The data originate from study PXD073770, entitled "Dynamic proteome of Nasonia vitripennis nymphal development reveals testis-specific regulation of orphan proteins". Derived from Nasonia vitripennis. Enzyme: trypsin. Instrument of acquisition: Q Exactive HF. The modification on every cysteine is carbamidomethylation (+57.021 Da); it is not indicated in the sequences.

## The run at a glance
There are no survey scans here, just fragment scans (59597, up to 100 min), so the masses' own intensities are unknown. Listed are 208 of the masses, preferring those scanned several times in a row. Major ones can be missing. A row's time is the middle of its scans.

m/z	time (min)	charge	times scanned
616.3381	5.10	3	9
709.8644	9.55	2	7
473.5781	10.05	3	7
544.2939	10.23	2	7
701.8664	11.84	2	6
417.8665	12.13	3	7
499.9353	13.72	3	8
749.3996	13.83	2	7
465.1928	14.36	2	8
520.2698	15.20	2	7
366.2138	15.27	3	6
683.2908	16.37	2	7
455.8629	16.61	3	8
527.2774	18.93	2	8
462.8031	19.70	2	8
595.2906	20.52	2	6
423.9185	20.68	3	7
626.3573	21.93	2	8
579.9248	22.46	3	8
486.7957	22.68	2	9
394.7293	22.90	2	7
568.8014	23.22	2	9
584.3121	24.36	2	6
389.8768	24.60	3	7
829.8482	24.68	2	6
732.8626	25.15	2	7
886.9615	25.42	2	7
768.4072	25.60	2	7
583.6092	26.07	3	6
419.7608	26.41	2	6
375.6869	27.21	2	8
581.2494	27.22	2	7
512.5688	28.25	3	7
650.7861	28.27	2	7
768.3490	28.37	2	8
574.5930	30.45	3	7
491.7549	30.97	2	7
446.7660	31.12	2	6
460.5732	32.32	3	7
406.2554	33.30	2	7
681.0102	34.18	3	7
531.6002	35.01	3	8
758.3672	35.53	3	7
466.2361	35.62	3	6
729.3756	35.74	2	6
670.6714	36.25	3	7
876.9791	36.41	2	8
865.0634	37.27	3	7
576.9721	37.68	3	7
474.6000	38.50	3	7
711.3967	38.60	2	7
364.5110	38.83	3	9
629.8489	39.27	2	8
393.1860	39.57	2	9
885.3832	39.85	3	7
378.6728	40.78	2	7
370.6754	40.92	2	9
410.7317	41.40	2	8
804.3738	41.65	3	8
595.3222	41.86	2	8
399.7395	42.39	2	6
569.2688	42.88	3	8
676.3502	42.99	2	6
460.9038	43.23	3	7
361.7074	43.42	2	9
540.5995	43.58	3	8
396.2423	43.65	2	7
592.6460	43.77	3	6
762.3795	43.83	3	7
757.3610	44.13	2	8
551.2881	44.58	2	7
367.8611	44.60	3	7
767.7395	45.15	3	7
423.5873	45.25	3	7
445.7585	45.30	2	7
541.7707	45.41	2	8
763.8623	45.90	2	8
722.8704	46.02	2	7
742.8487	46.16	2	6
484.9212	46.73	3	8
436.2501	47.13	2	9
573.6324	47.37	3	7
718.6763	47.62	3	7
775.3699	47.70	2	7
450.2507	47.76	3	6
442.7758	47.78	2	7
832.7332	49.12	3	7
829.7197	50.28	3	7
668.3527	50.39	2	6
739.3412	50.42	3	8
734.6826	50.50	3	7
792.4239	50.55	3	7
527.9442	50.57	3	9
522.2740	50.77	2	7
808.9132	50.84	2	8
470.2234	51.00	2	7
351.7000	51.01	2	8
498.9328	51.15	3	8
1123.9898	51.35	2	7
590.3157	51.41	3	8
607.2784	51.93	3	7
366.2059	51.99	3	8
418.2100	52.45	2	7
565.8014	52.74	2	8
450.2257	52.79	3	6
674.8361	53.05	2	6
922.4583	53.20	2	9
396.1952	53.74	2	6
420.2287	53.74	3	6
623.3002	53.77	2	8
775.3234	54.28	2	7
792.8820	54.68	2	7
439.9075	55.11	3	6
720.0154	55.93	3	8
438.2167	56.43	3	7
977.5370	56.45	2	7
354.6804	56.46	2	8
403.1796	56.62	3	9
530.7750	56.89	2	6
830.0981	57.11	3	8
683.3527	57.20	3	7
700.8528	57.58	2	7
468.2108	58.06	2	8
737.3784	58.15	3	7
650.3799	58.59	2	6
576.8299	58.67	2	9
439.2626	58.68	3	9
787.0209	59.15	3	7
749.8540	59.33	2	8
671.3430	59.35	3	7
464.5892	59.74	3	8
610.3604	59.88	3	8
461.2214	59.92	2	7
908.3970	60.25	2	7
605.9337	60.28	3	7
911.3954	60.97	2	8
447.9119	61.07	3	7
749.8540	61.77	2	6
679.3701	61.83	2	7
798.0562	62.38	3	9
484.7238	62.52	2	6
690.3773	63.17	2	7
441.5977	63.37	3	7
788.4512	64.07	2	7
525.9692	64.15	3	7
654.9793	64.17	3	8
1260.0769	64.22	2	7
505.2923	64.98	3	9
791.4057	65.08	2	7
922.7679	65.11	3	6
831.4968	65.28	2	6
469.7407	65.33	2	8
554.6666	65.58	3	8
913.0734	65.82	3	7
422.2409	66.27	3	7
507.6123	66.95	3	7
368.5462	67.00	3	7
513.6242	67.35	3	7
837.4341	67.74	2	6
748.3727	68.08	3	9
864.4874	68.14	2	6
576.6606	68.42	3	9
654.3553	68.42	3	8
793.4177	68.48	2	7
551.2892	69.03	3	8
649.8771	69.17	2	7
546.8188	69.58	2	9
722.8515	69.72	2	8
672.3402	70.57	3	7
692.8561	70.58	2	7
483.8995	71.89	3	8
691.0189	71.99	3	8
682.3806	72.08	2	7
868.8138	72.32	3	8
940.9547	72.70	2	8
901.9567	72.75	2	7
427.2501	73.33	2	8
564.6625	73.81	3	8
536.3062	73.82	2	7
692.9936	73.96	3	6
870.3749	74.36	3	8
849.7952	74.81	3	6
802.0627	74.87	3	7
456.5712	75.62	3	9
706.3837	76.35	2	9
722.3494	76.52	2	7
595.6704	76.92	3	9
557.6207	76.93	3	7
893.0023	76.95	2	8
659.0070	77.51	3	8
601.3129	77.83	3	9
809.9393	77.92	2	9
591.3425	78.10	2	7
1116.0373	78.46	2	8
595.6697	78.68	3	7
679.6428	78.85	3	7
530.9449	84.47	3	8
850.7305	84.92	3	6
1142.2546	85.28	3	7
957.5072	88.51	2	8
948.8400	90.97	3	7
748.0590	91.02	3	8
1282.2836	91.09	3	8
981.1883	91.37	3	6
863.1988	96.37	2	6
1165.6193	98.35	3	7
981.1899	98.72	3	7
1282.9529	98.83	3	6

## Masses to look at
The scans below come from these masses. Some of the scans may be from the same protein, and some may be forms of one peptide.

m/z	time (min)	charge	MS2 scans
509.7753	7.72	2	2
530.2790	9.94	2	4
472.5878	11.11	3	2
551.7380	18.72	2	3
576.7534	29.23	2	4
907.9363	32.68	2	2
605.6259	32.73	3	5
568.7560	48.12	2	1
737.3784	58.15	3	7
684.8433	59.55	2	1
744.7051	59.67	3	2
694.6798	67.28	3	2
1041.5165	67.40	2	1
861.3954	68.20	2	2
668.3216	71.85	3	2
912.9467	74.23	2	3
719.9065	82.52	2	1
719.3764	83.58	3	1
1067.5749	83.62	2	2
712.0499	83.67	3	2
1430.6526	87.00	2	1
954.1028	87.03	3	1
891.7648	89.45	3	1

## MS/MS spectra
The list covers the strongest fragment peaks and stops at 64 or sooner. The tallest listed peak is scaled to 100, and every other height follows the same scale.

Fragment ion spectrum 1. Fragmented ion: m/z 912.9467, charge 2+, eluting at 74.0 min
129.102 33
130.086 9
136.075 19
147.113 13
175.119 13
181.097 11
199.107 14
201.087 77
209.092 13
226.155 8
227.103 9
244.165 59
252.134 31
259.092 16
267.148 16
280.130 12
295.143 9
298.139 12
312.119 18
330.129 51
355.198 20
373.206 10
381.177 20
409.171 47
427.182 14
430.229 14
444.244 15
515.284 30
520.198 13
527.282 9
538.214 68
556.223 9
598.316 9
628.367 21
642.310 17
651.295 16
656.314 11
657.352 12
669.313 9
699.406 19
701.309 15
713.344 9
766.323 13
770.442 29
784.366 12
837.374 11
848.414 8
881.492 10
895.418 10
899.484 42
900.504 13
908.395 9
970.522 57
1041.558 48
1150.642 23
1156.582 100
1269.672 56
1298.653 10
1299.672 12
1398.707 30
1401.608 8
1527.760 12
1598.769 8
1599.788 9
Possible peptides:
#1 EPAEELDAAEAALAAEPK (confidence 99%)
Protein: Elongation factor 1-gamma (103316711, A0A7M7H607)
Peaks accounted for:
y(1)-18 129.102
y(1)-17 130.086
y(1) 147.113
a(2) 199.107
int. AE 201.087
b(2)-18 209.092
y(2)-18 226.155
b(2) 227.103
y(2) 244.165
int. EE 259.092
b(3)-18 280.130
b(3) 298.139
int. AEE-18 312.119
int. AEE 330.129
y(3)-18 355.198
y(3) 373.206
b(4)-18 409.171
b(4) 427.182
y(4) 444.244
y(5) 515.284
b(5)-18 538.214
b(5) 556.223
y(6) 628.367
b(6)-18 651.295
b(6) 669.313
y(7) 699.406
b(7)-18 766.323
y(8) 770.442
b(8)-18 837.374
y(17)^2 848.414
y(9) 899.484
b(9)-18 908.395
y(10) 970.522
y(11) 1041.558
y(12) 1156.582
y(13) 1269.672
y(14) 1398.707
y(15) 1527.760
y(16) 1598.769

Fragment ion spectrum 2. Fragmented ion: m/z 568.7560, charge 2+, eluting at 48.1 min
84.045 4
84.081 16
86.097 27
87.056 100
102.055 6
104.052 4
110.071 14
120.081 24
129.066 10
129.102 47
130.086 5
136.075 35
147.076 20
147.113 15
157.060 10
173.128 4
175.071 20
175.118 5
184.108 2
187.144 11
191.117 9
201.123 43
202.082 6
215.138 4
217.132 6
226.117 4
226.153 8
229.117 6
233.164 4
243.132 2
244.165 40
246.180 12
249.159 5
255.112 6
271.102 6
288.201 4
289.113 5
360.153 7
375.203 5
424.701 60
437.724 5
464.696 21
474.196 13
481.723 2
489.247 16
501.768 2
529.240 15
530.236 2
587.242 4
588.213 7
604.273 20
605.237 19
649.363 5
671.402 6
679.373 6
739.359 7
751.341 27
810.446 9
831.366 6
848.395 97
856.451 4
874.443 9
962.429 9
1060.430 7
Possible peptides:
#1 SSNPFDNMPK (confidence 99%)
Protein: Elongation factor 1-gamma (103316711, A0A7M7H607)
Peaks accounted for:
imm K-17 84.081
imm N 87.056
imm M 104.052
imm F 120.081
y(1)-18 129.102
y(1)-17 130.086
a(2) 147.076
y(1) 147.113
b(2)-18 157.060
b(2) 175.071
int. SN 202.082
y(2)-18 226.153
y(2) 244.165
b(3)-18 271.102
b(3) 289.113
int. PFD 360.153
y(3) 375.203
y(7)^2 424.701
int. NPFD 474.196
y(8)^2 481.723
y(4) 489.247
y(5)-17 587.242
y(5) 604.273
int. PFDNM 605.237
y(6) 751.341
y(7)-17 831.366
y(7) 848.395
y(8) 962.429

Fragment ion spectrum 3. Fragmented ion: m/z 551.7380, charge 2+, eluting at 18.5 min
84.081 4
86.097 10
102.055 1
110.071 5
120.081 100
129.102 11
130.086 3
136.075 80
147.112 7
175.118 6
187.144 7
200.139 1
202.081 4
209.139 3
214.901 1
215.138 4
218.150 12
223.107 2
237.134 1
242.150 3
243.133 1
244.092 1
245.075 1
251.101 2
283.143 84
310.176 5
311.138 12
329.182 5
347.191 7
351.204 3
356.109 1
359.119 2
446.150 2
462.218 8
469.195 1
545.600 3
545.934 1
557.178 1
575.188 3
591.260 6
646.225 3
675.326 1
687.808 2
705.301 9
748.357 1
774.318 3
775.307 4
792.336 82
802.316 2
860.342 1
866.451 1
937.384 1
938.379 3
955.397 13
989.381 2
Possible peptides:
#1 FYSNEDEAK (confidence 99%)
Protein: Elongation factor 1-gamma (103316711, A0A7M7H607)
Peaks accounted for:
imm K-17 84.081
imm E 102.055
imm F 120.081
y(1)-18 129.102
y(1)-17 130.086
imm Y 136.075
y(1) 147.112
y(2)-18 200.139
int. SN 202.081
y(2) 218.150
int. YS-28 223.107
int. NE 244.092
int. ED 245.075
int. YS 251.101
a(2) 283.143
b(2) 311.138
y(3)-18 329.182
y(3) 347.191
int. NED 359.119
int. SNED 446.150
y(4) 462.218
y(8)-18^2 469.195
y(5) 591.260
y(6) 705.301
y(7)-18 774.318
y(7)-17 775.307
y(7) 792.336
y(8)-18 937.384
y(8)-17 938.379
y(8) 955.397

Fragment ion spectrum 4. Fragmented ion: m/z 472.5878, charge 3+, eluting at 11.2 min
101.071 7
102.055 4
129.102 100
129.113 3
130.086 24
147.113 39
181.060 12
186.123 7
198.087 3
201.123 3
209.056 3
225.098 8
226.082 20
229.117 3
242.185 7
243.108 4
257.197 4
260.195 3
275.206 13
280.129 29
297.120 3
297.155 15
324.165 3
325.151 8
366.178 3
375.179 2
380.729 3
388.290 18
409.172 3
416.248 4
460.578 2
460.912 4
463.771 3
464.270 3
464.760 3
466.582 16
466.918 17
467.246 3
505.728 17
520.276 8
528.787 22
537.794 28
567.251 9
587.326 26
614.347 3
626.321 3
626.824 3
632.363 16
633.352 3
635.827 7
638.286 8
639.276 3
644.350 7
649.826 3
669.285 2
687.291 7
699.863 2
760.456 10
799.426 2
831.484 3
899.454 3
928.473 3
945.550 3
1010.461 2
Possible peptides:
#1 QNVENAKEDIKK (confidence 99%)
Protein: Elongation factor 1-gamma (103316711, A0A7M7H607)
Peaks accounted for:
a(1) 101.071
imm E 102.055
y(1)-18 129.102
y(1)-17 130.086
y(1) 147.113
int. VE-28 201.123
b(2)-18 225.098
b(2)-17 226.082
int. VE 229.117
int. IK 242.185
b(2) 243.108
y(2)-18 257.197
y(2) 275.206
b(3)-18 324.165
b(3)-17 325.151
y(6)^2 380.729
y(3) 388.290
y(7)^2 416.248
y(8)-18^2 464.270
y(8)-17^2 464.760
parent-18^3 466.582
parent-17^3 466.918
b(9)-18^2 505.728
y(9)-18^2 528.787
y(9)^2 537.794
b(5)-18 567.251
y(10)^2 587.326
y(5)-18 614.347
b(11)-18^2 626.321
b(11)-17^2 626.824
y(5) 632.363
y(11)-17^2 635.827
b(6)-18 638.286
b(6)-17 639.276
y(11)^2 644.350
y(6) 760.456
y(7) 831.484
y(8) 945.550
b(9)-18 1010.461

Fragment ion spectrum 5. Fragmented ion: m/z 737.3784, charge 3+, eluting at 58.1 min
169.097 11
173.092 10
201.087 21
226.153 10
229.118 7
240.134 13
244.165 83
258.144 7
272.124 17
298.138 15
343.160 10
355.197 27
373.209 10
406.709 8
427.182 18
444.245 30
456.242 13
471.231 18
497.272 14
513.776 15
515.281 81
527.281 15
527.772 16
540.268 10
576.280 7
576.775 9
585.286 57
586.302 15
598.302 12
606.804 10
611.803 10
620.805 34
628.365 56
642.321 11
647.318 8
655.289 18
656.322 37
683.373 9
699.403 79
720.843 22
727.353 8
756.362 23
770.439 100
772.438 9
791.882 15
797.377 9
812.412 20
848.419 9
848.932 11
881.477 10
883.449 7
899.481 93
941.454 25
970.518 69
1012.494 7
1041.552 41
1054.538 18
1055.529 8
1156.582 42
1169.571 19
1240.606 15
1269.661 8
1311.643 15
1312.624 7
Against scan 1, the neutral mass is about 385.23 Da heavier. The peaks in common include scan 1's y(6), y(7), y(8), y(9), y(10), y(11), y(12) and y(13). Shifted by that mass: that scan's b(3) to 683.373 (b(6) here), b(4) to 812.412 (b(7) here), b(5) to 941.454 (b(8) here), b(6) to 1054.538 (b(9) here).
Possible peptides:
#1 KEKEPAEELDAAEAALAAEPK (confidence 99%)
Protein: Elongation factor 1-gamma (103316711, A0A7M7H607)
Peaks accounted for:
int. PA 169.097
int. AE-28 173.092
int. AE 201.087
y(2)-18 226.153
int. LD 229.118
b(2)-18 240.134
y(2) 244.165
b(2) 258.144
int. AAE 272.124
int. EPA 298.138
int. AAEA 343.160
y(3)-18 355.197
y(3) 373.209
b(7)^2 406.709
int. EPAE 427.182
y(4) 444.245
b(8)^2 471.231
b(4)-18 497.272
b(4) 515.281
b(9)^2 527.772
int. PAEEL 540.268
b(10)-18^2 576.280
b(10)-17^2 576.775
b(10)^2 585.286
b(11)-18^2 611.803
b(11)^2 620.805
y(6) 628.365
b(12)-18^2 647.318
int. PAEELD 655.289
b(12)^2 656.322
b(6) 683.373
y(7) 699.403
b(13)^2 720.843
b(14)^2 756.362
y(8) 770.439
b(15)^2 791.882
b(7) 812.412
b(16)^2 848.419
y(9)-18 881.477
y(9) 899.481
b(8) 941.454
y(10) 970.518
y(11) 1041.552
b(9) 1054.538
y(12) 1156.582
b(10) 1169.571
b(11) 1240.606
y(13) 1269.661
b(12) 1311.643

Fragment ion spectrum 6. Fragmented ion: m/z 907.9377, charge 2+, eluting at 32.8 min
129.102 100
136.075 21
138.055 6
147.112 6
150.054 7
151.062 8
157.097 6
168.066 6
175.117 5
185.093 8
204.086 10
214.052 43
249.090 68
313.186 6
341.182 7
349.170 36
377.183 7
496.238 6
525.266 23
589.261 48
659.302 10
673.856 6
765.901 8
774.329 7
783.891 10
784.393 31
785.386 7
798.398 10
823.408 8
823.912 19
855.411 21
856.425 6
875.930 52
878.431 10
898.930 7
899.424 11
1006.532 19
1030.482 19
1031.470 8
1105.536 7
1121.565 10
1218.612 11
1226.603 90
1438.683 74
Possible peptides:
#1 TM[Oxidation]KPDPVGAKDYFKDS (confidence 99%)
Protein: thioredoxin-dependent peroxiredoxin (100116729, A0A7M7LLE0)
Peaks accounted for:
int. VG-28 129.102
imm Y 136.075
int. VG 157.097
b(2)-64 185.093
b(2) 249.090
b(3)-64 313.186
int. KPD 341.182
y(3) 349.170
b(3) 377.183
y(4) 496.238
b(5)-64 525.266
b(5) 589.261
y(5) 659.302
y(6) 774.329
y(14)^2 783.891
b(7) 785.386
b(15)^2 855.411
parent-64^2 875.930
parent-18^2 898.930
parent-17^2 899.424
y(9) 1030.482
y(11) 1226.603
y(13) 1438.683

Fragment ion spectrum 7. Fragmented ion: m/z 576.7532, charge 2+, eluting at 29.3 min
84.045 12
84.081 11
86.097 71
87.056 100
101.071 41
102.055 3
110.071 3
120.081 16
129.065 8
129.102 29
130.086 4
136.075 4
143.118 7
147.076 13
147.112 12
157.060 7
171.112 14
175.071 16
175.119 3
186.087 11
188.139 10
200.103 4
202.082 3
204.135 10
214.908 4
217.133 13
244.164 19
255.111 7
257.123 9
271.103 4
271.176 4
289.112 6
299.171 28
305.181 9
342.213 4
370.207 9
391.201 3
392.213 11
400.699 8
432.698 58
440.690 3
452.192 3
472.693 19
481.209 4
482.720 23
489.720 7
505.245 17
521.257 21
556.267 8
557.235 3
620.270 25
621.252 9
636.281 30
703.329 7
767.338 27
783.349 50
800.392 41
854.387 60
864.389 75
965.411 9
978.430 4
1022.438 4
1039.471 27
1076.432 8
Compared with scan 2, this peptide measures about 15.99 Da heavier. The peaks in common include that scan's b(2), b(3), y(1) and y(2). Shifted by that mass: that scan's y(3) to 391.201, y(4) to 505.245, y(5) to 620.270, y(6) to 767.338, y(7) to 864.389.
Possible peptides:
#1 SSNPFDNM[Oxidation]PK (confidence 99%)
Protein: Elongation factor 1-gamma (103316711, A0A7M7H607)
Peaks accounted for:
imm K-17 84.081
imm N 87.056
imm F 120.081
y(1)-18 129.102
y(1)-17 130.086
a(2) 147.076
y(1) 147.112
b(2)-18 157.060
b(2) 175.071
y(2) 244.164
b(3)-18 271.103
b(3) 289.112
y(3) 391.201
y(7)-64^2 400.699
y(7)^2 432.698
y(8)-17^2 481.209
y(8)^2 489.720
y(4) 505.245
y(5)-64 556.267
y(5) 620.270
y(6) 767.338
y(7)-64 800.392
y(7) 864.389
y(8) 978.430
Another precursor seems to contribute: LGQAFDESTGK/2 at m/z 576.78, with b(2) 171.112, y(2) 204.135, b(3) 299.171, y(3) 305.181, b(4) 370.207, y(4) 392.213, y(5) 521.257, y(6) 636.281, y(7) 783.349, y(8) 854.387, y(10) 1039.471

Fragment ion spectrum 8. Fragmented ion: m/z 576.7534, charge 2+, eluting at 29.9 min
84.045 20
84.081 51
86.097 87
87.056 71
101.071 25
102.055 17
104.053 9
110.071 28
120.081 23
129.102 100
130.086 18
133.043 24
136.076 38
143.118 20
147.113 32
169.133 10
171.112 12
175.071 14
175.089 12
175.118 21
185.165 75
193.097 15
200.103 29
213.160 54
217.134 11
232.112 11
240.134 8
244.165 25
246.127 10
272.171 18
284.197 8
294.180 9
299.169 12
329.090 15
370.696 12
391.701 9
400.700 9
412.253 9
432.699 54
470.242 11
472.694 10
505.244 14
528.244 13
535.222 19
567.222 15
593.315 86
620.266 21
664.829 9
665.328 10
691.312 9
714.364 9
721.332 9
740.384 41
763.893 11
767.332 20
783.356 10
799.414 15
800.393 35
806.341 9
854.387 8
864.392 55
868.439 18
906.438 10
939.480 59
The same precursor as scan 7. Shared peaks include that scan's b(2), y(1), y(2), y(4), y(5), y(6), y(7) and y(7)^2.
Possible peptides:
#1 SSNPFDNM[Oxidation]PK (confidence 99%)
Protein: Elongation factor 1-gamma (103316711, A0A7M7H607)
Peaks accounted for:
imm K-17 84.081
imm N 87.056
imm M 104.053
imm F 120.081
y(1)-18 129.102
y(1)-17 130.086
y(1) 147.113
b(2) 175.071
y(2) 244.165
y(7)-64^2 400.700
y(7)^2 432.699
y(4) 505.244
y(5) 620.266
y(6) 767.332
y(7)-64 800.393
y(7) 864.392
Another precursor seems to contribute: IVAQFPSHPR/2 at m/z 576.32, with y(1) 175.118, b(2) 213.160, y(2) 272.171, b(3) 284.197, b(4) 412.253, y(5) 593.315, y(6) 740.384, y(7) 868.439, y(8) 939.480

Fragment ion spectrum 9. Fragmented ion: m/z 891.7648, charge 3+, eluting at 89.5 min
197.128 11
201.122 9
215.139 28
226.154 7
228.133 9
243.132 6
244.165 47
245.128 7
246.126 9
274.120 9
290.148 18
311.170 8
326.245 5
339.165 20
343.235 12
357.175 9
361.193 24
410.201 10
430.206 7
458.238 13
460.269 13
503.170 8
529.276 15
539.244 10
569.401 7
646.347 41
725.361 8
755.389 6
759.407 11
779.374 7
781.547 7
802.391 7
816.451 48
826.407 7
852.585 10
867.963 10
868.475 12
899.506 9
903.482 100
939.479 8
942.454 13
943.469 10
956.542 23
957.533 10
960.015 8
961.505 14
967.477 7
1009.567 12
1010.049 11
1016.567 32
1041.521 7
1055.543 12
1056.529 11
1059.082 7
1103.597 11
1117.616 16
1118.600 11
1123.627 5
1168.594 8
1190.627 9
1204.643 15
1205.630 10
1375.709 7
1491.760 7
Possible peptides:
#1 AAFASVCLFGTDNDSTISGIWVWR (confidence 90%)
Protein: Elongation factor 1-gamma (103316711, A0A7M7H607)
Peaks accounted for:
b(3) 290.148
b(4) 361.193
b(5)-18 430.206
y(3) 460.269
b(6)-18 529.276
y(4) 646.347
b(8)-18 802.391
y(6) 816.451
y(7) 903.482
a(9) 939.479
b(9) 967.477
y(8) 1016.567
y(9) 1117.616
y(10) 1204.643

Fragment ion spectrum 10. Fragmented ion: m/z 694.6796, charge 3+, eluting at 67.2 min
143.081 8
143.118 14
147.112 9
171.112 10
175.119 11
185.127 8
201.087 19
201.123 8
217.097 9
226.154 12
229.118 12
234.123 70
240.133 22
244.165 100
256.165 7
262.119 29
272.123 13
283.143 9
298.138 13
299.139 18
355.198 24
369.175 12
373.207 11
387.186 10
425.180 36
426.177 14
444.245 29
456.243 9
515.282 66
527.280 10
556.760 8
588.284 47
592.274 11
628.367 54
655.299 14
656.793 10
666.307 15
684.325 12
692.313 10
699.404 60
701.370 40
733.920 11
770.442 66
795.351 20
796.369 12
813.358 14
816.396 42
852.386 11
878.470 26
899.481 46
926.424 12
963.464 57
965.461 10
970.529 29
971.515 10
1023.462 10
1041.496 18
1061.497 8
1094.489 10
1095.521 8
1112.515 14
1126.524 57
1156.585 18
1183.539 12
Against scan 5, this peptide measures about 128.10 Da lighter. Recurring here: scan 5's y(3), y(4), y(6), y(7), y(8), y(9), y(10) and y(12). Shifted by that mass, divided by the ion's charge: scan 5's b(4) to 387.186 (b(3) here), b(7) to 684.325 (b(6) here), b(8) to 813.358 (b(7) here), b(11) to 1112.515 (b(10) here), b(11)^2 to 556.760 (b(10)^2 here).
Possible peptides:
#1 EKEPAEELDAAEAALAAEPK (confidence 99%)
Protein: Elongation factor 1-gamma (103316711, A0A7M7H607)
Peaks accounted for:
int. AA 143.081
y(1) 147.112
int. AL 185.127
int. AE 201.087
int. LD-28 201.123
y(2)-18 226.154
int. LD 229.118
b(2)-18 240.133
y(2) 244.165
int. AAL 256.165
int. AAE 272.123
int. EPA 298.138
y(3)-18 355.198
b(3)-18 369.175
y(3) 373.207
b(3) 387.186
y(4) 444.245
y(5) 515.282
b(10)^2 556.760
b(11)^2 592.274
y(6) 628.367
b(12)^2 656.793
b(6)-18 666.307
b(6) 684.325
b(13)^2 692.313
y(7) 699.404
y(8) 770.442
b(7)-18 795.351
b(7) 813.358
y(9) 899.481
y(10) 970.529
b(9)-18 1023.462
b(10)-18 1094.489
b(10) 1112.515
y(12) 1156.585
b(11) 1183.539

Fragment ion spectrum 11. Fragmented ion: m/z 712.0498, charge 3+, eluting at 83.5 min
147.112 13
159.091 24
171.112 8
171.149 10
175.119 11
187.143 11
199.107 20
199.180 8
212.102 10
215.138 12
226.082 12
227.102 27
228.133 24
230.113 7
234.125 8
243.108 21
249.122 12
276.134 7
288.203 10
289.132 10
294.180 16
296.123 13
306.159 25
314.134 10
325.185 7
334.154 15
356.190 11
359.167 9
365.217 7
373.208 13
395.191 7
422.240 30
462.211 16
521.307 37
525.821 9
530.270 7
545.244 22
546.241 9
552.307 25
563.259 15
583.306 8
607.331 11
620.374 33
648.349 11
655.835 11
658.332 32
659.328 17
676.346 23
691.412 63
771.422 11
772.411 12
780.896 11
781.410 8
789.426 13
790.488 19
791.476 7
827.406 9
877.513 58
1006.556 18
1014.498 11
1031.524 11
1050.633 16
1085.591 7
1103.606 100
Possible peptides:
#1 WFQTIINQPESVAVVGAFK (confidence 99%)
Protein: Elongation factor 1-gamma (103316711, A0A7M7H607)
Peaks accounted for:
y(1) 147.112
imm W 159.091
int. VA 171.112
int. TI-28 187.143
int. PE-28 199.107
int. QT-18 212.102
int. TI 215.138
int. PE 227.102
int. IN 228.133
int. QT 230.113
int. NQ 243.108
int. FQ 276.134
y(2) 294.180
int. PES-18 296.123
a(2) 306.159
int. PES 314.134
b(2) 334.154
int. INQ 356.190
y(3) 365.217
y(4) 422.240
b(3) 462.211
y(5) 521.307
b(4)-18 545.244
y(11)^2 552.307
b(4) 563.259
int. PESVAV 583.306
y(12)-18^2 607.331
y(6) 620.374
a(5) 648.349
b(5)-18 658.332
b(5) 676.346
y(7) 691.412
b(6)-18 771.422
b(6) 789.426
y(9) 877.513
y(10) 1006.556
b(8)-17 1014.498
b(8) 1031.524
y(11)-18 1085.591
y(11) 1103.606

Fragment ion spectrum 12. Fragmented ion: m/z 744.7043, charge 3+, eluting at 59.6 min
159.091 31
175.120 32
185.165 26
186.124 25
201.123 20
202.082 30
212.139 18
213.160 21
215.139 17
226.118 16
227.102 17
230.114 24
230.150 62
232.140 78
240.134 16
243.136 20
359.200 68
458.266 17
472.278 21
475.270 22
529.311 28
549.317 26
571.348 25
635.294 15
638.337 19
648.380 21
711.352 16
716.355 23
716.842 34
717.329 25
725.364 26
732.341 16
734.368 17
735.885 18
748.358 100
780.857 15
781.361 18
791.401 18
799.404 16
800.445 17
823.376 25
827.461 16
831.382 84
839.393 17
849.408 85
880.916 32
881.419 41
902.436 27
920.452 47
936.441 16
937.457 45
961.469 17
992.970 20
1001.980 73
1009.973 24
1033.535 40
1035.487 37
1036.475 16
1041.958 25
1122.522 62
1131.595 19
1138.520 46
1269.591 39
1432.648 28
Possible peptides:
#1 TKELVTQYFSWTGTDKDGR (confidence 99%)
Protein: Elongation factor 1-gamma (103316711, A0A7M7H607)
Peaks accounted for:
imm W 159.091
y(1) 175.120
int. LV-28 185.165
int. VT 201.123
b(2)-18 212.139
int. LV 213.160
int. EL-28 215.139
int. TQ 230.114
b(2) 230.150
y(2) 232.140
int. EL 243.136
b(4) 472.278
y(4) 475.270
b(5) 571.348
y(11)^2 635.294
b(12)-17^2 734.368
y(7) 748.358
y(13)^2 780.857
y(13)^2 iso1 781.361
b(7) 800.445
y(14)^2 831.382
y(8) 849.408
y(15)^2 880.916
y(15)^2 iso1 881.419
y(16)^2 937.457
y(17)-18^2 992.970
y(17)^2 1001.980
y(9) 1035.487
y(10) 1122.522
y(11) 1269.591
y(12) 1432.648

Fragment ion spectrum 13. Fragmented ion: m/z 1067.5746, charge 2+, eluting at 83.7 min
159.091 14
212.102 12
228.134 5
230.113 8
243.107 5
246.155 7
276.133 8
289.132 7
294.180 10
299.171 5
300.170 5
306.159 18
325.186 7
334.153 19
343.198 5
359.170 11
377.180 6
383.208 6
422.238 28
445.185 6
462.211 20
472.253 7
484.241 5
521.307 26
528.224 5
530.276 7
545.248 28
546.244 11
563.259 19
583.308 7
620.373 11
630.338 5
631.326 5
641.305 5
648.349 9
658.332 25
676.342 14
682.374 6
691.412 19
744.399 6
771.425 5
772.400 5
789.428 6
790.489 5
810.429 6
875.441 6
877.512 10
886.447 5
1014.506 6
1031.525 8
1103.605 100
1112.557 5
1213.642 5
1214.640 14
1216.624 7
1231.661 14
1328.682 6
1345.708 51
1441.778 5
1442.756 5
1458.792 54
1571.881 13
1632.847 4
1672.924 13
Same neutral mass as scan 11, in a different charge state and at about the same time. Shared peaks include that scan's b(8), y(2), y(4), y(5), y(6), y(7), y(9) and y(11).
Possible peptides:
#1 WFQTIINQPESVAVVGAFK (confidence 99%)
Protein: Elongation factor 1-gamma (103316711, A0A7M7H607)
Peaks accounted for:
imm W 159.091
int. QT-18 212.102
int. IN 228.134
int. QT 230.113
int. NQ 243.107
int. FQ 276.133
y(2) 294.180
a(2) 306.159
int. QTI-18 325.186
b(2) 334.153
int. QTI 343.198
int. FQT-18 359.170
int. FQT 377.180
y(4) 422.238
b(3)-17 445.185
b(3) 462.211
int. PESVA 484.241
y(5) 521.307
b(4)-18 545.248
b(4) 563.259
int. PESVAV 583.308
y(6) 620.373
a(5) 648.349
b(5)-18 658.332
b(5) 676.342
y(7) 691.412
b(6)-17 772.400
b(6) 789.428
y(9) 877.512
b(7)-17 886.447
b(8)-17 1014.506
b(8) 1031.525
y(11) 1103.605
y(12)-17 1214.640
y(12) 1231.661
y(13)-17 1328.682
y(13) 1345.708
y(14) 1458.792
y(15) 1571.881
y(16) 1672.924

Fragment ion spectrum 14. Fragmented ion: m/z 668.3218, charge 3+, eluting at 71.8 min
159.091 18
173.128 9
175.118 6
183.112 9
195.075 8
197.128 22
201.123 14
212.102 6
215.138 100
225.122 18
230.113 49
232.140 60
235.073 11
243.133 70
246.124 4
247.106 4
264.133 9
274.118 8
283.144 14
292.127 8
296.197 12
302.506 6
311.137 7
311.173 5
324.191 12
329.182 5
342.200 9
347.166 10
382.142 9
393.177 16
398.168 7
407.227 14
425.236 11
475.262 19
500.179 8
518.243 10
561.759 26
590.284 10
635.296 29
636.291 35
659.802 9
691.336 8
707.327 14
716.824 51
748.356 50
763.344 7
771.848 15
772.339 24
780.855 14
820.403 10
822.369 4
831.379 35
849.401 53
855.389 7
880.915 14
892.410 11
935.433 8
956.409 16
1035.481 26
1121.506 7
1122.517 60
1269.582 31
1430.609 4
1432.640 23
Compared with scan 12, this peptide measures about 229.15 Da lighter. Shared peaks include that scan's y(9), y(10), y(11), y(11)^2, y(12), y(13)^2, y(14)^2 and y(15)^2. Moved by the same mass: that scan's b(4) to 243.133 (b(2) here), b(5) to 342.200 (b(3) here).
Possible peptides:
#1 ELVTQYFSWTGTDKDGR (confidence 99%)
Protein: Elongation factor 1-gamma (103316711, A0A7M7H607)
Peaks accounted for:
imm W 159.091
int. VT-28 173.128
y(1) 175.118
int. VT-18 183.112
int. VT 201.123
int. TQ-18 212.102
a(2) 215.138
b(2)-18 225.122
int. TQ 230.113
y(2) 232.140
b(2) 243.133
int. SW-28 246.124
int. QY-28 264.133
int. SW 274.118
int. YF-28 283.144
int. QY 292.127
int. YF 311.137
int. VTQ-18 311.173
b(3)-18 324.191
int. VTQ 329.182
b(3) 342.200
y(3) 347.166
int. TQY 393.177
int. YFS 398.168
b(4)-18 425.236
y(4) 475.262
y(9)^2 518.243
y(10)^2 561.759
y(5) 590.284
y(11)^2 635.296
y(6) 691.336
y(12)^2 716.824
y(7) 748.356
y(13)-18^2 771.848
y(13)-17^2 772.339
y(13)^2 780.855
y(14)-18^2 822.369
y(14)^2 831.379
y(8) 849.401
y(15)^2 880.915
y(9) 1035.481
y(10) 1122.517
y(11) 1269.582
y(12) 1432.640

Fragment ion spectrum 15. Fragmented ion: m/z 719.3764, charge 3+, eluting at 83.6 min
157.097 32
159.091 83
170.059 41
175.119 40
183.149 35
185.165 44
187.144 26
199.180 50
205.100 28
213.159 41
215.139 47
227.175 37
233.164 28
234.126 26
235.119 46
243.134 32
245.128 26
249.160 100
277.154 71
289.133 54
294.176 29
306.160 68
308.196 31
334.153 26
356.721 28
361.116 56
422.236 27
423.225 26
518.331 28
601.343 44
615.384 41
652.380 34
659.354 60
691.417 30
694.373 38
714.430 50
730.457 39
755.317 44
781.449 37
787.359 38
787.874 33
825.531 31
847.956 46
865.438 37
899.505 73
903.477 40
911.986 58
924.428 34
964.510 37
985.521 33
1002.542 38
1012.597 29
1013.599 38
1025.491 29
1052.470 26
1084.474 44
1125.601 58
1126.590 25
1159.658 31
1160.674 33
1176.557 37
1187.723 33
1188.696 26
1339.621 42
Possible peptides:
#1 WFQTIINQPESVAVVGAFK with a sodium ion in place of a proton (+21.982 Da); the site is not settled (confidence 40%)
Protein: Elongation factor 1-gamma (103316711, A0A7M7H607), if the peptide is right
Peaks accounted for:
imm W 159.091
y(2)-17 277.154
y(2) 294.176
a(2) 306.160
b(2) 334.153
y(4) 422.236
y(7) 691.417
y(16)^2 847.956
b(7) 903.477
y(17)^2 911.986
y(18)^2 985.521
y(11) 1125.601

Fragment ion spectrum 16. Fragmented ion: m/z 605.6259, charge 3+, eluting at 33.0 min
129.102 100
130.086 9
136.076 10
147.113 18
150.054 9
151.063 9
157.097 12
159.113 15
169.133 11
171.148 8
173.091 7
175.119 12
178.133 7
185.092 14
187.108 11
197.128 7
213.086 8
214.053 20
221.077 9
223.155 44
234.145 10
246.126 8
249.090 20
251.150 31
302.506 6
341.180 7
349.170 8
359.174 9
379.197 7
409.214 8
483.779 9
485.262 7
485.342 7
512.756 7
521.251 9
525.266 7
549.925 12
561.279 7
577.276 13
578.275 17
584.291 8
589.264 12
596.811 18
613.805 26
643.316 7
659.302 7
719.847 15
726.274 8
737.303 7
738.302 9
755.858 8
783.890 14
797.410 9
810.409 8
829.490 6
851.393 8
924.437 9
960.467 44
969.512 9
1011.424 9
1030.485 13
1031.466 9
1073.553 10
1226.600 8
Same neutral mass as scan 6, at another charge and at about the same time. The peaks in common include that scan's b(2), b(5), y(3), y(5), y(9), y(11) and y(14)^2.
Possible peptides:
#1 TM[Oxidation]KPDPVGAKDYFKDS (confidence 90%)
Protein: thioredoxin-dependent peroxiredoxin (100116729, A0A7M7LLE0)
Peaks accounted for:
imm Y 136.076
b(2)-64 185.092
y(2) 221.077
b(2) 249.090
y(3) 349.170
b(3)-18 359.174
b(10)-17^2 512.756
b(5)-64 525.266
parent-64^3 584.291
b(5) 589.264
y(11)^2 613.805
y(5) 659.302
y(13)^2 719.847
y(14)^2 783.890
y(9) 1030.485
y(11) 1226.600

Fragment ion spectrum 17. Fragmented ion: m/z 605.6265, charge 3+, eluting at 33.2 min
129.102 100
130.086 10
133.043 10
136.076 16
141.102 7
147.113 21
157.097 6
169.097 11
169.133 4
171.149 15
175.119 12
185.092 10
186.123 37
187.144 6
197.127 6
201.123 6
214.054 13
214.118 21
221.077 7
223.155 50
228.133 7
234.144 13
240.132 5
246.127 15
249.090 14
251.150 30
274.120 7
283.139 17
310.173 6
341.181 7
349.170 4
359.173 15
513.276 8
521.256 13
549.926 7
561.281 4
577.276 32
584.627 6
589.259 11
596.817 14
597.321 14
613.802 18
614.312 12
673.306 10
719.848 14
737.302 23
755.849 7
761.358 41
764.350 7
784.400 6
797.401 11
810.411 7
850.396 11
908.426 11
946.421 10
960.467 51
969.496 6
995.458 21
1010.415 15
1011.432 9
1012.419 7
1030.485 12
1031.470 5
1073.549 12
Same precursor as scan 16 and at about the same time. Shared peaks include that scan's b(2), b(5), y(2), y(3), y(9), y(11)^2 and y(13)^2.
Possible peptides:
#1 TM[Oxidation]KPDPVGAKDYFKDS (confidence 90%)
Protein: thioredoxin-dependent peroxiredoxin (100116729, A0A7M7LLE0)
Peaks accounted for:
imm Y 136.076
b(2)-64 185.092
y(2) 221.077
b(2) 249.090
y(3) 349.170
b(3)-18 359.173
b(5) 589.259
y(11)^2 613.802
y(13)^2 719.848
y(9) 1030.485

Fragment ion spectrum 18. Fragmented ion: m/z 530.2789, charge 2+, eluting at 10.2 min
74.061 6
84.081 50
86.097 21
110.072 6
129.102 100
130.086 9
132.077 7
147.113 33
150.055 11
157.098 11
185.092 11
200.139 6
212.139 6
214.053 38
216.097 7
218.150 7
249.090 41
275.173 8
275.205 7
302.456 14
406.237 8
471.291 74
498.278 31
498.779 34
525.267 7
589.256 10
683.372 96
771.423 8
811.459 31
Relative to scan 16, this peptide measures about 755.31 Da lighter. Shared peaks include that scan's b(2) and b(5). Shifted by that mass, divided by the ion's charge: scan 16's y(9) to 275.173 (y(3) here), y(11) to 471.291 (y(5) here), y(14)^2 to 406.237 (y(8)^2 here).
Possible peptides:
#1 TM[Oxidation]KPDPVGAK (confidence 99%)
Protein: thioredoxin-dependent peroxiredoxin (100116729, A0A7M7LLE0)
Peaks accounted for:
a(1) 74.061
imm K-17 84.081
y(1)-18 129.102
y(1)-17 130.086
y(1) 147.113
int. VG 157.098
b(2)-64 185.092
y(2)-18 200.139
y(2) 218.150
b(2) 249.090
y(3) 275.173
y(8)^2 406.237
y(5) 471.291
parent-64^2 498.278
parent-64^2 iso1 498.779
b(5)-64 525.267
b(5) 589.256
y(7) 683.372
y(8) 811.459

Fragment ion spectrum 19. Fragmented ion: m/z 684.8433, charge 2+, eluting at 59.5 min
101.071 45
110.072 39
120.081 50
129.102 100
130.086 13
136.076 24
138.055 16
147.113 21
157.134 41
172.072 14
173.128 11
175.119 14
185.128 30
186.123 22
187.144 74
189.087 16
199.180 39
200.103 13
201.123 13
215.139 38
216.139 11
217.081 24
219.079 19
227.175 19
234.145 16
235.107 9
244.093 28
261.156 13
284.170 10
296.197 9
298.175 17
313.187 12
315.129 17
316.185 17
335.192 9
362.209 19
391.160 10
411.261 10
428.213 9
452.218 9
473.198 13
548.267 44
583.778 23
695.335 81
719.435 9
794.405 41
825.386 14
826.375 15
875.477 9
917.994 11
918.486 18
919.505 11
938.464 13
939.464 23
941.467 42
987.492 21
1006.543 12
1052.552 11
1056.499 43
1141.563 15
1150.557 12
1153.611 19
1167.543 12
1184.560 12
Possible peptides:
#1 LAQDFVFGETNK (confidence 99%)
Protein: Elongation factor 1-gamma (103316711, A0A7M7H607)
Peaks accounted for:
imm Q 101.071
imm F 120.081
y(1)-18 129.102
y(1)-17 130.086
y(1) 147.113
a(2) 157.134
b(2) 185.128
y(2) 261.156
b(3) 313.187
int. AQD 315.129
int. QDF 391.160
b(4) 428.213
y(5) 548.267
y(10)-18^2 583.778
y(6) 695.335
y(7) 794.405
y(8) 941.467
y(9) 1056.499
y(10)-17 1167.543
y(10) 1184.560

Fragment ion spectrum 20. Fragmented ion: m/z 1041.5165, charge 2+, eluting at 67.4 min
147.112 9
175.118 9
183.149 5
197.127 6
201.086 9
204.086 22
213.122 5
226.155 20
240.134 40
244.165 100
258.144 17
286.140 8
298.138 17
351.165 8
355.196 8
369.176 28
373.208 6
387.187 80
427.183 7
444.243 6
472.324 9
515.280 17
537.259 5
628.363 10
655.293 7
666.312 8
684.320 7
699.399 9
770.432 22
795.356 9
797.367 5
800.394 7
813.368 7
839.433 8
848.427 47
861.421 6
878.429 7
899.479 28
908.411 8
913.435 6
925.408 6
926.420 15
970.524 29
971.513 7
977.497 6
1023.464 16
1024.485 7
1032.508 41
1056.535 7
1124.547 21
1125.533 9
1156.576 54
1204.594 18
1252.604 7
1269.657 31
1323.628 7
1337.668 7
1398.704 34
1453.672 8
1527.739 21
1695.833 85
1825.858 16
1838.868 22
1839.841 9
The same neutral mass as scan 10, at another charge and at about the same time. Recurring here: scan 10's y(4), y(5), y(6), y(7), y(8), y(9), y(10) and y(12).
Possible peptides:
#1 EKEPAEELDAAEAALAAEPK (confidence 99%)
Protein: Elongation factor 1-gamma (103316711, A0A7M7H607)
Peaks accounted for:
y(1) 147.112
int. AE 201.086
y(2)-18 226.155
b(2)-18 240.134
y(2) 244.165
b(2) 258.144
int. EPA 298.138
y(3)-18 355.196
b(3)-18 369.176
y(3) 373.208
b(3) 387.187
int. EPAE 427.183
y(4) 444.243
y(5) 515.280
b(5)-18 537.259
y(6) 628.363
int. PAEELD 655.293
b(6)-18 666.312
b(6) 684.320
y(7) 699.399
y(8) 770.432
b(7)-18 795.356
b(7) 813.368
y(17)^2 848.427
y(9) 899.479
y(10) 970.524
b(9)-18 1023.464
parent-18^2 1032.508
y(12) 1156.576
y(13) 1269.657
y(14) 1398.704
y(15) 1527.739
y(17) 1695.833
b(18) 1838.868

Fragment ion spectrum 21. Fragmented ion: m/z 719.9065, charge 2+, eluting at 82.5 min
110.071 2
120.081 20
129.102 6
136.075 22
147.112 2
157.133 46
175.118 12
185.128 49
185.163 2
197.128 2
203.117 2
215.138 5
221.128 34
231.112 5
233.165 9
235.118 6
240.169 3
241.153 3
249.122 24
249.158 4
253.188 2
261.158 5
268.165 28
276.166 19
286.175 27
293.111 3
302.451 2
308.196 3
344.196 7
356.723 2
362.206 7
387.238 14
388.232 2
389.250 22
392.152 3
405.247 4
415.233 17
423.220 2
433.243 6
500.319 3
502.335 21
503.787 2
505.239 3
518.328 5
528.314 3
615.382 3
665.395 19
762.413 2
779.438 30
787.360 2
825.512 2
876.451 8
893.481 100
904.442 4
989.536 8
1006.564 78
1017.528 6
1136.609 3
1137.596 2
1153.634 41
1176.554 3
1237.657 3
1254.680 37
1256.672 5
Possible peptides:
#1 ALTFLNNYLLTR (confidence 99%)
Protein: Elongation factor 1-gamma (103316711, A0A7M7H607)
Peaks accounted for:
imm F 120.081
imm Y 136.075
a(2) 157.133
y(1) 175.118
b(2) 185.128
int. LT-18 197.128
int. LT 215.138
int. TF-28 221.128
int. TF-18 231.112
int. FL-28 233.165
int. TF 249.122
int. FL 261.158
b(3)-18 268.165
y(2) 276.166
b(3) 286.175
int. LTF-18 344.196
int. LTF 362.206
y(3) 389.250
int. NNY 392.152
a(4) 405.247
b(4)-18 415.233
b(4) 433.243
y(4) 502.335
y(8)^2 503.787
int. LNNY 505.239
b(5)-18 528.314
y(5) 665.395
y(6)-17 762.413
y(6) 779.438
y(7)-17 876.451
y(7) 893.481
y(8)-17 989.536
y(8) 1006.564
y(9)-17 1136.609
y(9) 1153.634
y(10)-17 1237.657
y(10) 1254.680

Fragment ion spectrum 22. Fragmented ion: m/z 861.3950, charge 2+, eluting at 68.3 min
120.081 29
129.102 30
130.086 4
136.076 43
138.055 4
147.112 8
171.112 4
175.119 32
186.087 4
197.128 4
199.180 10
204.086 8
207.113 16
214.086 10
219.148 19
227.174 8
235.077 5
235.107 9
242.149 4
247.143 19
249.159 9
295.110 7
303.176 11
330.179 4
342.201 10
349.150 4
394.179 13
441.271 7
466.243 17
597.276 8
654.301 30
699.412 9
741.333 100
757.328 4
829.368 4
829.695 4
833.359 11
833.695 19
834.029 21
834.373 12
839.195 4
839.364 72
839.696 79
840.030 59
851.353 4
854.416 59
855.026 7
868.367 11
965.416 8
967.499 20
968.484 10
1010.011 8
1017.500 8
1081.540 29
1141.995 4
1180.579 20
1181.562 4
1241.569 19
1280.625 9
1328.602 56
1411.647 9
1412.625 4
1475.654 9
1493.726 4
Possible peptides:
#1 VFM[Oxidation]SCNLISGMYQR (confidence 99%)
Protein: Elongation factor 1-gamma (103316711, A0A7M7H607)
Peaks accounted for:
imm F 120.081
imm Y 136.076
y(1) 175.119
int. LI-28 199.180
a(2) 219.148
int. LI 227.174
b(2) 247.143
int. FM[Oxidation] 295.110
y(2) 303.176
b(3)-64 330.179
b(3) 394.179
y(3) 466.243
y(4) 597.276
y(5) 654.301
y(6) 741.333
y(7) 854.416
b(7) 868.367
y(8) 967.499
y(9) 1081.540
y(10) 1241.569
y(11) 1328.602
y(12)-64 1411.647
y(12) 1475.654

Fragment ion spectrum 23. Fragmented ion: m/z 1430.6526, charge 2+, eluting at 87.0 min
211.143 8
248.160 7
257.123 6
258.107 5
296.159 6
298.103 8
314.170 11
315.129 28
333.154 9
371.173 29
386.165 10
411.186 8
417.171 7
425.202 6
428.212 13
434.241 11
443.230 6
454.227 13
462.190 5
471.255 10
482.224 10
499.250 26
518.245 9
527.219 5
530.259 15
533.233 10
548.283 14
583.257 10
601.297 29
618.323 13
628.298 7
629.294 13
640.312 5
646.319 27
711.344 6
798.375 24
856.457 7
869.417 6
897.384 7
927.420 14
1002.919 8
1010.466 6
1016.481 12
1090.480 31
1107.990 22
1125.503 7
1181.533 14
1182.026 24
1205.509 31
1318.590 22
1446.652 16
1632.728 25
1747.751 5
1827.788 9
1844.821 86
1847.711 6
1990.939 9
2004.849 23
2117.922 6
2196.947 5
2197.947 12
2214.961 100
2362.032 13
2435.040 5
Possible peptides:
#1 GQELAFPLCPDWQIDYESYNWTK (confidence 99%)
Protein: Elongation factor 1-gamma (103316711, A0A7M7H607)
Peaks accounted for:
int. PL 211.143
y(2) 248.160
int. QE 258.107
int. ELA-18 296.159
b(3)-17 298.103
int. ELA 314.170
b(3) 315.129
int. PLC 371.173
b(4)-17 411.186
b(4) 428.212
y(3) 434.241
a(5) 471.255
b(5)-17 482.224
b(5) 499.250
int. FPLC 518.245
y(4) 548.283
int. PLCPD 583.257
a(6) 618.323
b(6)-17 629.294
int. PDWQI 640.312
b(6) 646.319
y(5) 711.344
y(6) 798.375
b(8) 856.457
y(7) 927.420
y(15)^2 1002.919
b(9) 1016.481
y(8) 1090.480
y(17)^2 1107.990
y(18)^2 1181.533
y(18)^2 iso1 1182.026
y(9) 1205.509
y(10) 1318.590
y(11) 1446.652
y(12) 1632.728
y(13) 1747.751
y(14)-17 1827.788
y(14) 1844.821
y(15) 2004.849
y(16) 2117.922
y(17)-18 2196.947
y(17)-17 2197.947
y(17) 2214.961
y(18) 2362.032

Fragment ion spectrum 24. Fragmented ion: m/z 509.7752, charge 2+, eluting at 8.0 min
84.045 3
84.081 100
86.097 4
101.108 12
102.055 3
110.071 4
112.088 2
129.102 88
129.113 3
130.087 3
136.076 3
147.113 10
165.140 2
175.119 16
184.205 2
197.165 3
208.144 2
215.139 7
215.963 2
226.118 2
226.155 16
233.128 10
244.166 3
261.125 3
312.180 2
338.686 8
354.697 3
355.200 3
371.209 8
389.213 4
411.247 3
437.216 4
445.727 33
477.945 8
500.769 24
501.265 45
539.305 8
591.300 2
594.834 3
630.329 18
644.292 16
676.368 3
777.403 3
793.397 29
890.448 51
Possible peptides:
#1 KPYQNVNR (confidence 95%)
Protein: Elongation factor 1-gamma (103316711, A0A7M7H607)
Peaks accounted for:
imm Q-17 84.045
imm K-17 84.081
a(1) 101.108
imm R-17 112.088
imm R 129.113
imm Y 136.076
y(1) 175.119
b(2)-18 208.144
b(2) 226.155
int. PY-28 233.128
int. PY 261.125
b(3)-18 371.209
b(3) 389.213
y(7)-17^2 437.216
y(7)^2 445.727
parent-18^2 500.769
parent-17^2 501.265
y(5) 630.329
y(6) 793.397
y(7) 890.448

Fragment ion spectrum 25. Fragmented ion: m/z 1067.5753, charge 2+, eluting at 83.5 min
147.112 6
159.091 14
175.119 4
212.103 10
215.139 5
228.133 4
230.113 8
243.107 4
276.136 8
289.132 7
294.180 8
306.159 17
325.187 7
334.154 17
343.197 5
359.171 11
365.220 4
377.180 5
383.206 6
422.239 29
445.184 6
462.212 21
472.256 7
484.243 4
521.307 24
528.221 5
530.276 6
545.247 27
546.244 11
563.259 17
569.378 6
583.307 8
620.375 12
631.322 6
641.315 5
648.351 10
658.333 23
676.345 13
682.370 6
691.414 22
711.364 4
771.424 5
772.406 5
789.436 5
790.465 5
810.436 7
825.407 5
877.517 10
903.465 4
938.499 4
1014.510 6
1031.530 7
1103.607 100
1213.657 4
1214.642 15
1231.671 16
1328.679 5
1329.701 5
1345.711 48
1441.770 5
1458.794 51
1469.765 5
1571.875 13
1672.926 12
The same precursor as scan 13 and at about the same time. Shared peaks include scan 13's y(7), y(9), y(11), y(12), y(13), y(14), y(15) and y(16).
Possible peptides:
#1 WFQTIINQPESVAVVGAFK (confidence 99%)
Protein: Elongation factor 1-gamma (103316711, A0A7M7H607)
Peaks accounted for:
y(1) 147.112
imm W 159.091
int. QT-18 212.103
int. TI 215.139
int. IN 228.133
int. QT 230.113
int. NQ 243.107
int. FQ 276.136
y(2) 294.180
a(2) 306.159
int. QTI-18 325.187
b(2) 334.154
int. QTI 343.197
int. FQT-18 359.171
y(3) 365.220
int. FQT 377.180
y(4) 422.239
b(3)-17 445.184
b(3) 462.212
y(5) 521.307
b(4)-18 545.247
b(4) 563.259
int. PESVAV 583.307
y(6) 620.375
a(5) 648.351
b(5)-18 658.333
b(5) 676.345
y(7) 691.414
b(6)-18 771.424
b(6)-17 772.406
b(6) 789.436
y(9) 877.517
b(7) 903.465
b(8)-17 1014.510
b(8) 1031.530
y(11) 1103.607
y(12)-18 1213.657
y(12)-17 1214.642
y(12) 1231.671
y(13)-17 1328.679
y(13) 1345.711
y(14)-17 1441.770
y(14) 1458.794
y(15) 1571.875
y(16) 1672.926

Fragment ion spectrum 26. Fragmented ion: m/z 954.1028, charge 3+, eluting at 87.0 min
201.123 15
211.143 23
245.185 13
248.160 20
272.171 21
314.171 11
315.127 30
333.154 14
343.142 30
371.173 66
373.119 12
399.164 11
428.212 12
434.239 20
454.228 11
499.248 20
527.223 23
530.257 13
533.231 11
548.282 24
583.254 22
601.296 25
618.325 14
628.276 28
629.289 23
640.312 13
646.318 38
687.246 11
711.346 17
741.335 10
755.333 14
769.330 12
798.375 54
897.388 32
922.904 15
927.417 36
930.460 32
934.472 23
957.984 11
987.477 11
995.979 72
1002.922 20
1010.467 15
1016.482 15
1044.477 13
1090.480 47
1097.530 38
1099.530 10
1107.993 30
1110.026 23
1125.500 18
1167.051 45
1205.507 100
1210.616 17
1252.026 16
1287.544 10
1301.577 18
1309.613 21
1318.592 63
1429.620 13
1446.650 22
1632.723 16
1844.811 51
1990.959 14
The same neutral mass as scan 23, in a different charge state and at about the same time. Shared peaks include scan 23's y(8), y(9), y(10), y(11), y(12), y(14), y(15)^2 and y(17)^2.
Possible peptides:
#1 GQELAFPLCPDWQIDYESYNWTK (confidence 99%)
Protein: Elongation factor 1-gamma (103316711, A0A7M7H607)
Peaks accounted for:
int. PL 211.143
y(2) 248.160
int. ELA 314.171
b(3) 315.127
int. PLC 371.173
int. CPD 373.119
int. PDW 399.164
b(4) 428.212
y(3) 434.239
b(5) 499.248
int. PDWQ 527.223
y(4) 548.282
int. PLCPD 583.254
a(6) 618.325
b(6)-17 629.289
b(6) 646.318
y(5) 711.346
int. PDWQID 755.333
int. PLCPDW 769.330
y(6) 798.375
y(14)^2 922.904
y(7) 927.417
y(15)^2 1002.922
b(9) 1016.482
y(8) 1090.480
y(17)^2 1107.993
y(9) 1205.507
y(10)-17 1301.577
y(10) 1318.592
y(11)-17 1429.620
y(11) 1446.650
y(12) 1632.723
y(14) 1844.811

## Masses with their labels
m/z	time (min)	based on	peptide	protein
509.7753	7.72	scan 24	KPYQNVNR	Elongation factor 1-gamma (A0A7M7H607)
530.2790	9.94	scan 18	TM[Oxidation]KPDPVGAK	thioredoxin-dependent peroxiredoxin (A0A7M7LLE0)
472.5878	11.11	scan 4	QNVENAKEDIKK	Elongation factor 1-gamma (A0A7M7H607)
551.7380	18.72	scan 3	FYSNEDEAK	Elongation factor 1-gamma (A0A7M7H607)
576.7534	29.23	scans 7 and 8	SSNPFDNM[Oxidation]PK	Elongation factor 1-gamma (A0A7M7H607)
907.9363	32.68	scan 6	TM[Oxidation]KPDPVGAKDYFKDS	thioredoxin-dependent peroxiredoxin (A0A7M7LLE0)
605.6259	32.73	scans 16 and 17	TM[Oxidation]KPDPVGAKDYFKDS	thioredoxin-dependent peroxiredoxin (A0A7M7LLE0)
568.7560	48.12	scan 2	SSNPFDNMPK	Elongation factor 1-gamma (A0A7M7H607)
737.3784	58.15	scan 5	KEKEPAEELDAAEAALAAEPK	Elongation factor 1-gamma (A0A7M7H607)
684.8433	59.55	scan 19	LAQDFVFGETNK	Elongation factor 1-gamma (A0A7M7H607)
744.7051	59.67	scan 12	TKELVTQYFSWTGTDKDGR	Elongation factor 1-gamma (A0A7M7H607)
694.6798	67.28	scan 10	EKEPAEELDAAEAALAAEPK	Elongation factor 1-gamma (A0A7M7H607)
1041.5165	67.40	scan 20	EKEPAEELDAAEAALAAEPK	Elongation factor 1-gamma (A0A7M7H607)
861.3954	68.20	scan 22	VFM[Oxidation]SCNLISGMYQR	Elongation factor 1-gamma (A0A7M7H607)
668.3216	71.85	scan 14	ELVTQYFSWTGTDKDGR	Elongation factor 1-gamma (A0A7M7H607)
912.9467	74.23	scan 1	EPAEELDAAEAALAAEPK	Elongation factor 1-gamma (A0A7M7H607)
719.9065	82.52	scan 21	ALTFLNNYLLTR	Elongation factor 1-gamma (A0A7M7H607)
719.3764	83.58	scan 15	WFQTIINQPESVAVVGAFK, carrying a sodium ion in place of a proton (+21.982 Da) at an undetermined site (only a guess)	Elongation factor 1-gamma (A0A7M7H607), if the peptide is right
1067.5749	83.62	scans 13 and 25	WFQTIINQPESVAVVGAFK	Elongation factor 1-gamma (A0A7M7H607)
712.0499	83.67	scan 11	WFQTIINQPESVAVVGAFK	Elongation factor 1-gamma (A0A7M7H607)
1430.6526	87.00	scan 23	GQELAFPLCPDWQIDYESYNWTK	Elongation factor 1-gamma (A0A7M7H607)
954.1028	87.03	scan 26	GQELAFPLCPDWQIDYESYNWTK	Elongation factor 1-gamma (A0A7M7H607)
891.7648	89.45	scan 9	AAFASVCLFGTDNDSTISGIWVWR	Elongation factor 1-gamma (A0A7M7H607)

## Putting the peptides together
- Scans 1, 2, 3, 4, 5, 7, 8, 9, 10, 11, 12, 13, 14, 19, 20, 21, 22, 23, 24, 25 and 26: 15 peptides of Elongation factor 1-gamma (103316711, A0A7M7H607). These scans cover residues 31-42, 123-146, 179-205, 245-275, 286-294, 324-337, 344-390 and 398-416 of its 425 residues. Scan 15 may belong here too.
- Scans 6, 16, 17 and 18: 2 peptides of thioredoxin-dependent peroxiredoxin (100116729, A0A7M7LLE0). These scans cover residues 180-195 of its 195 residues.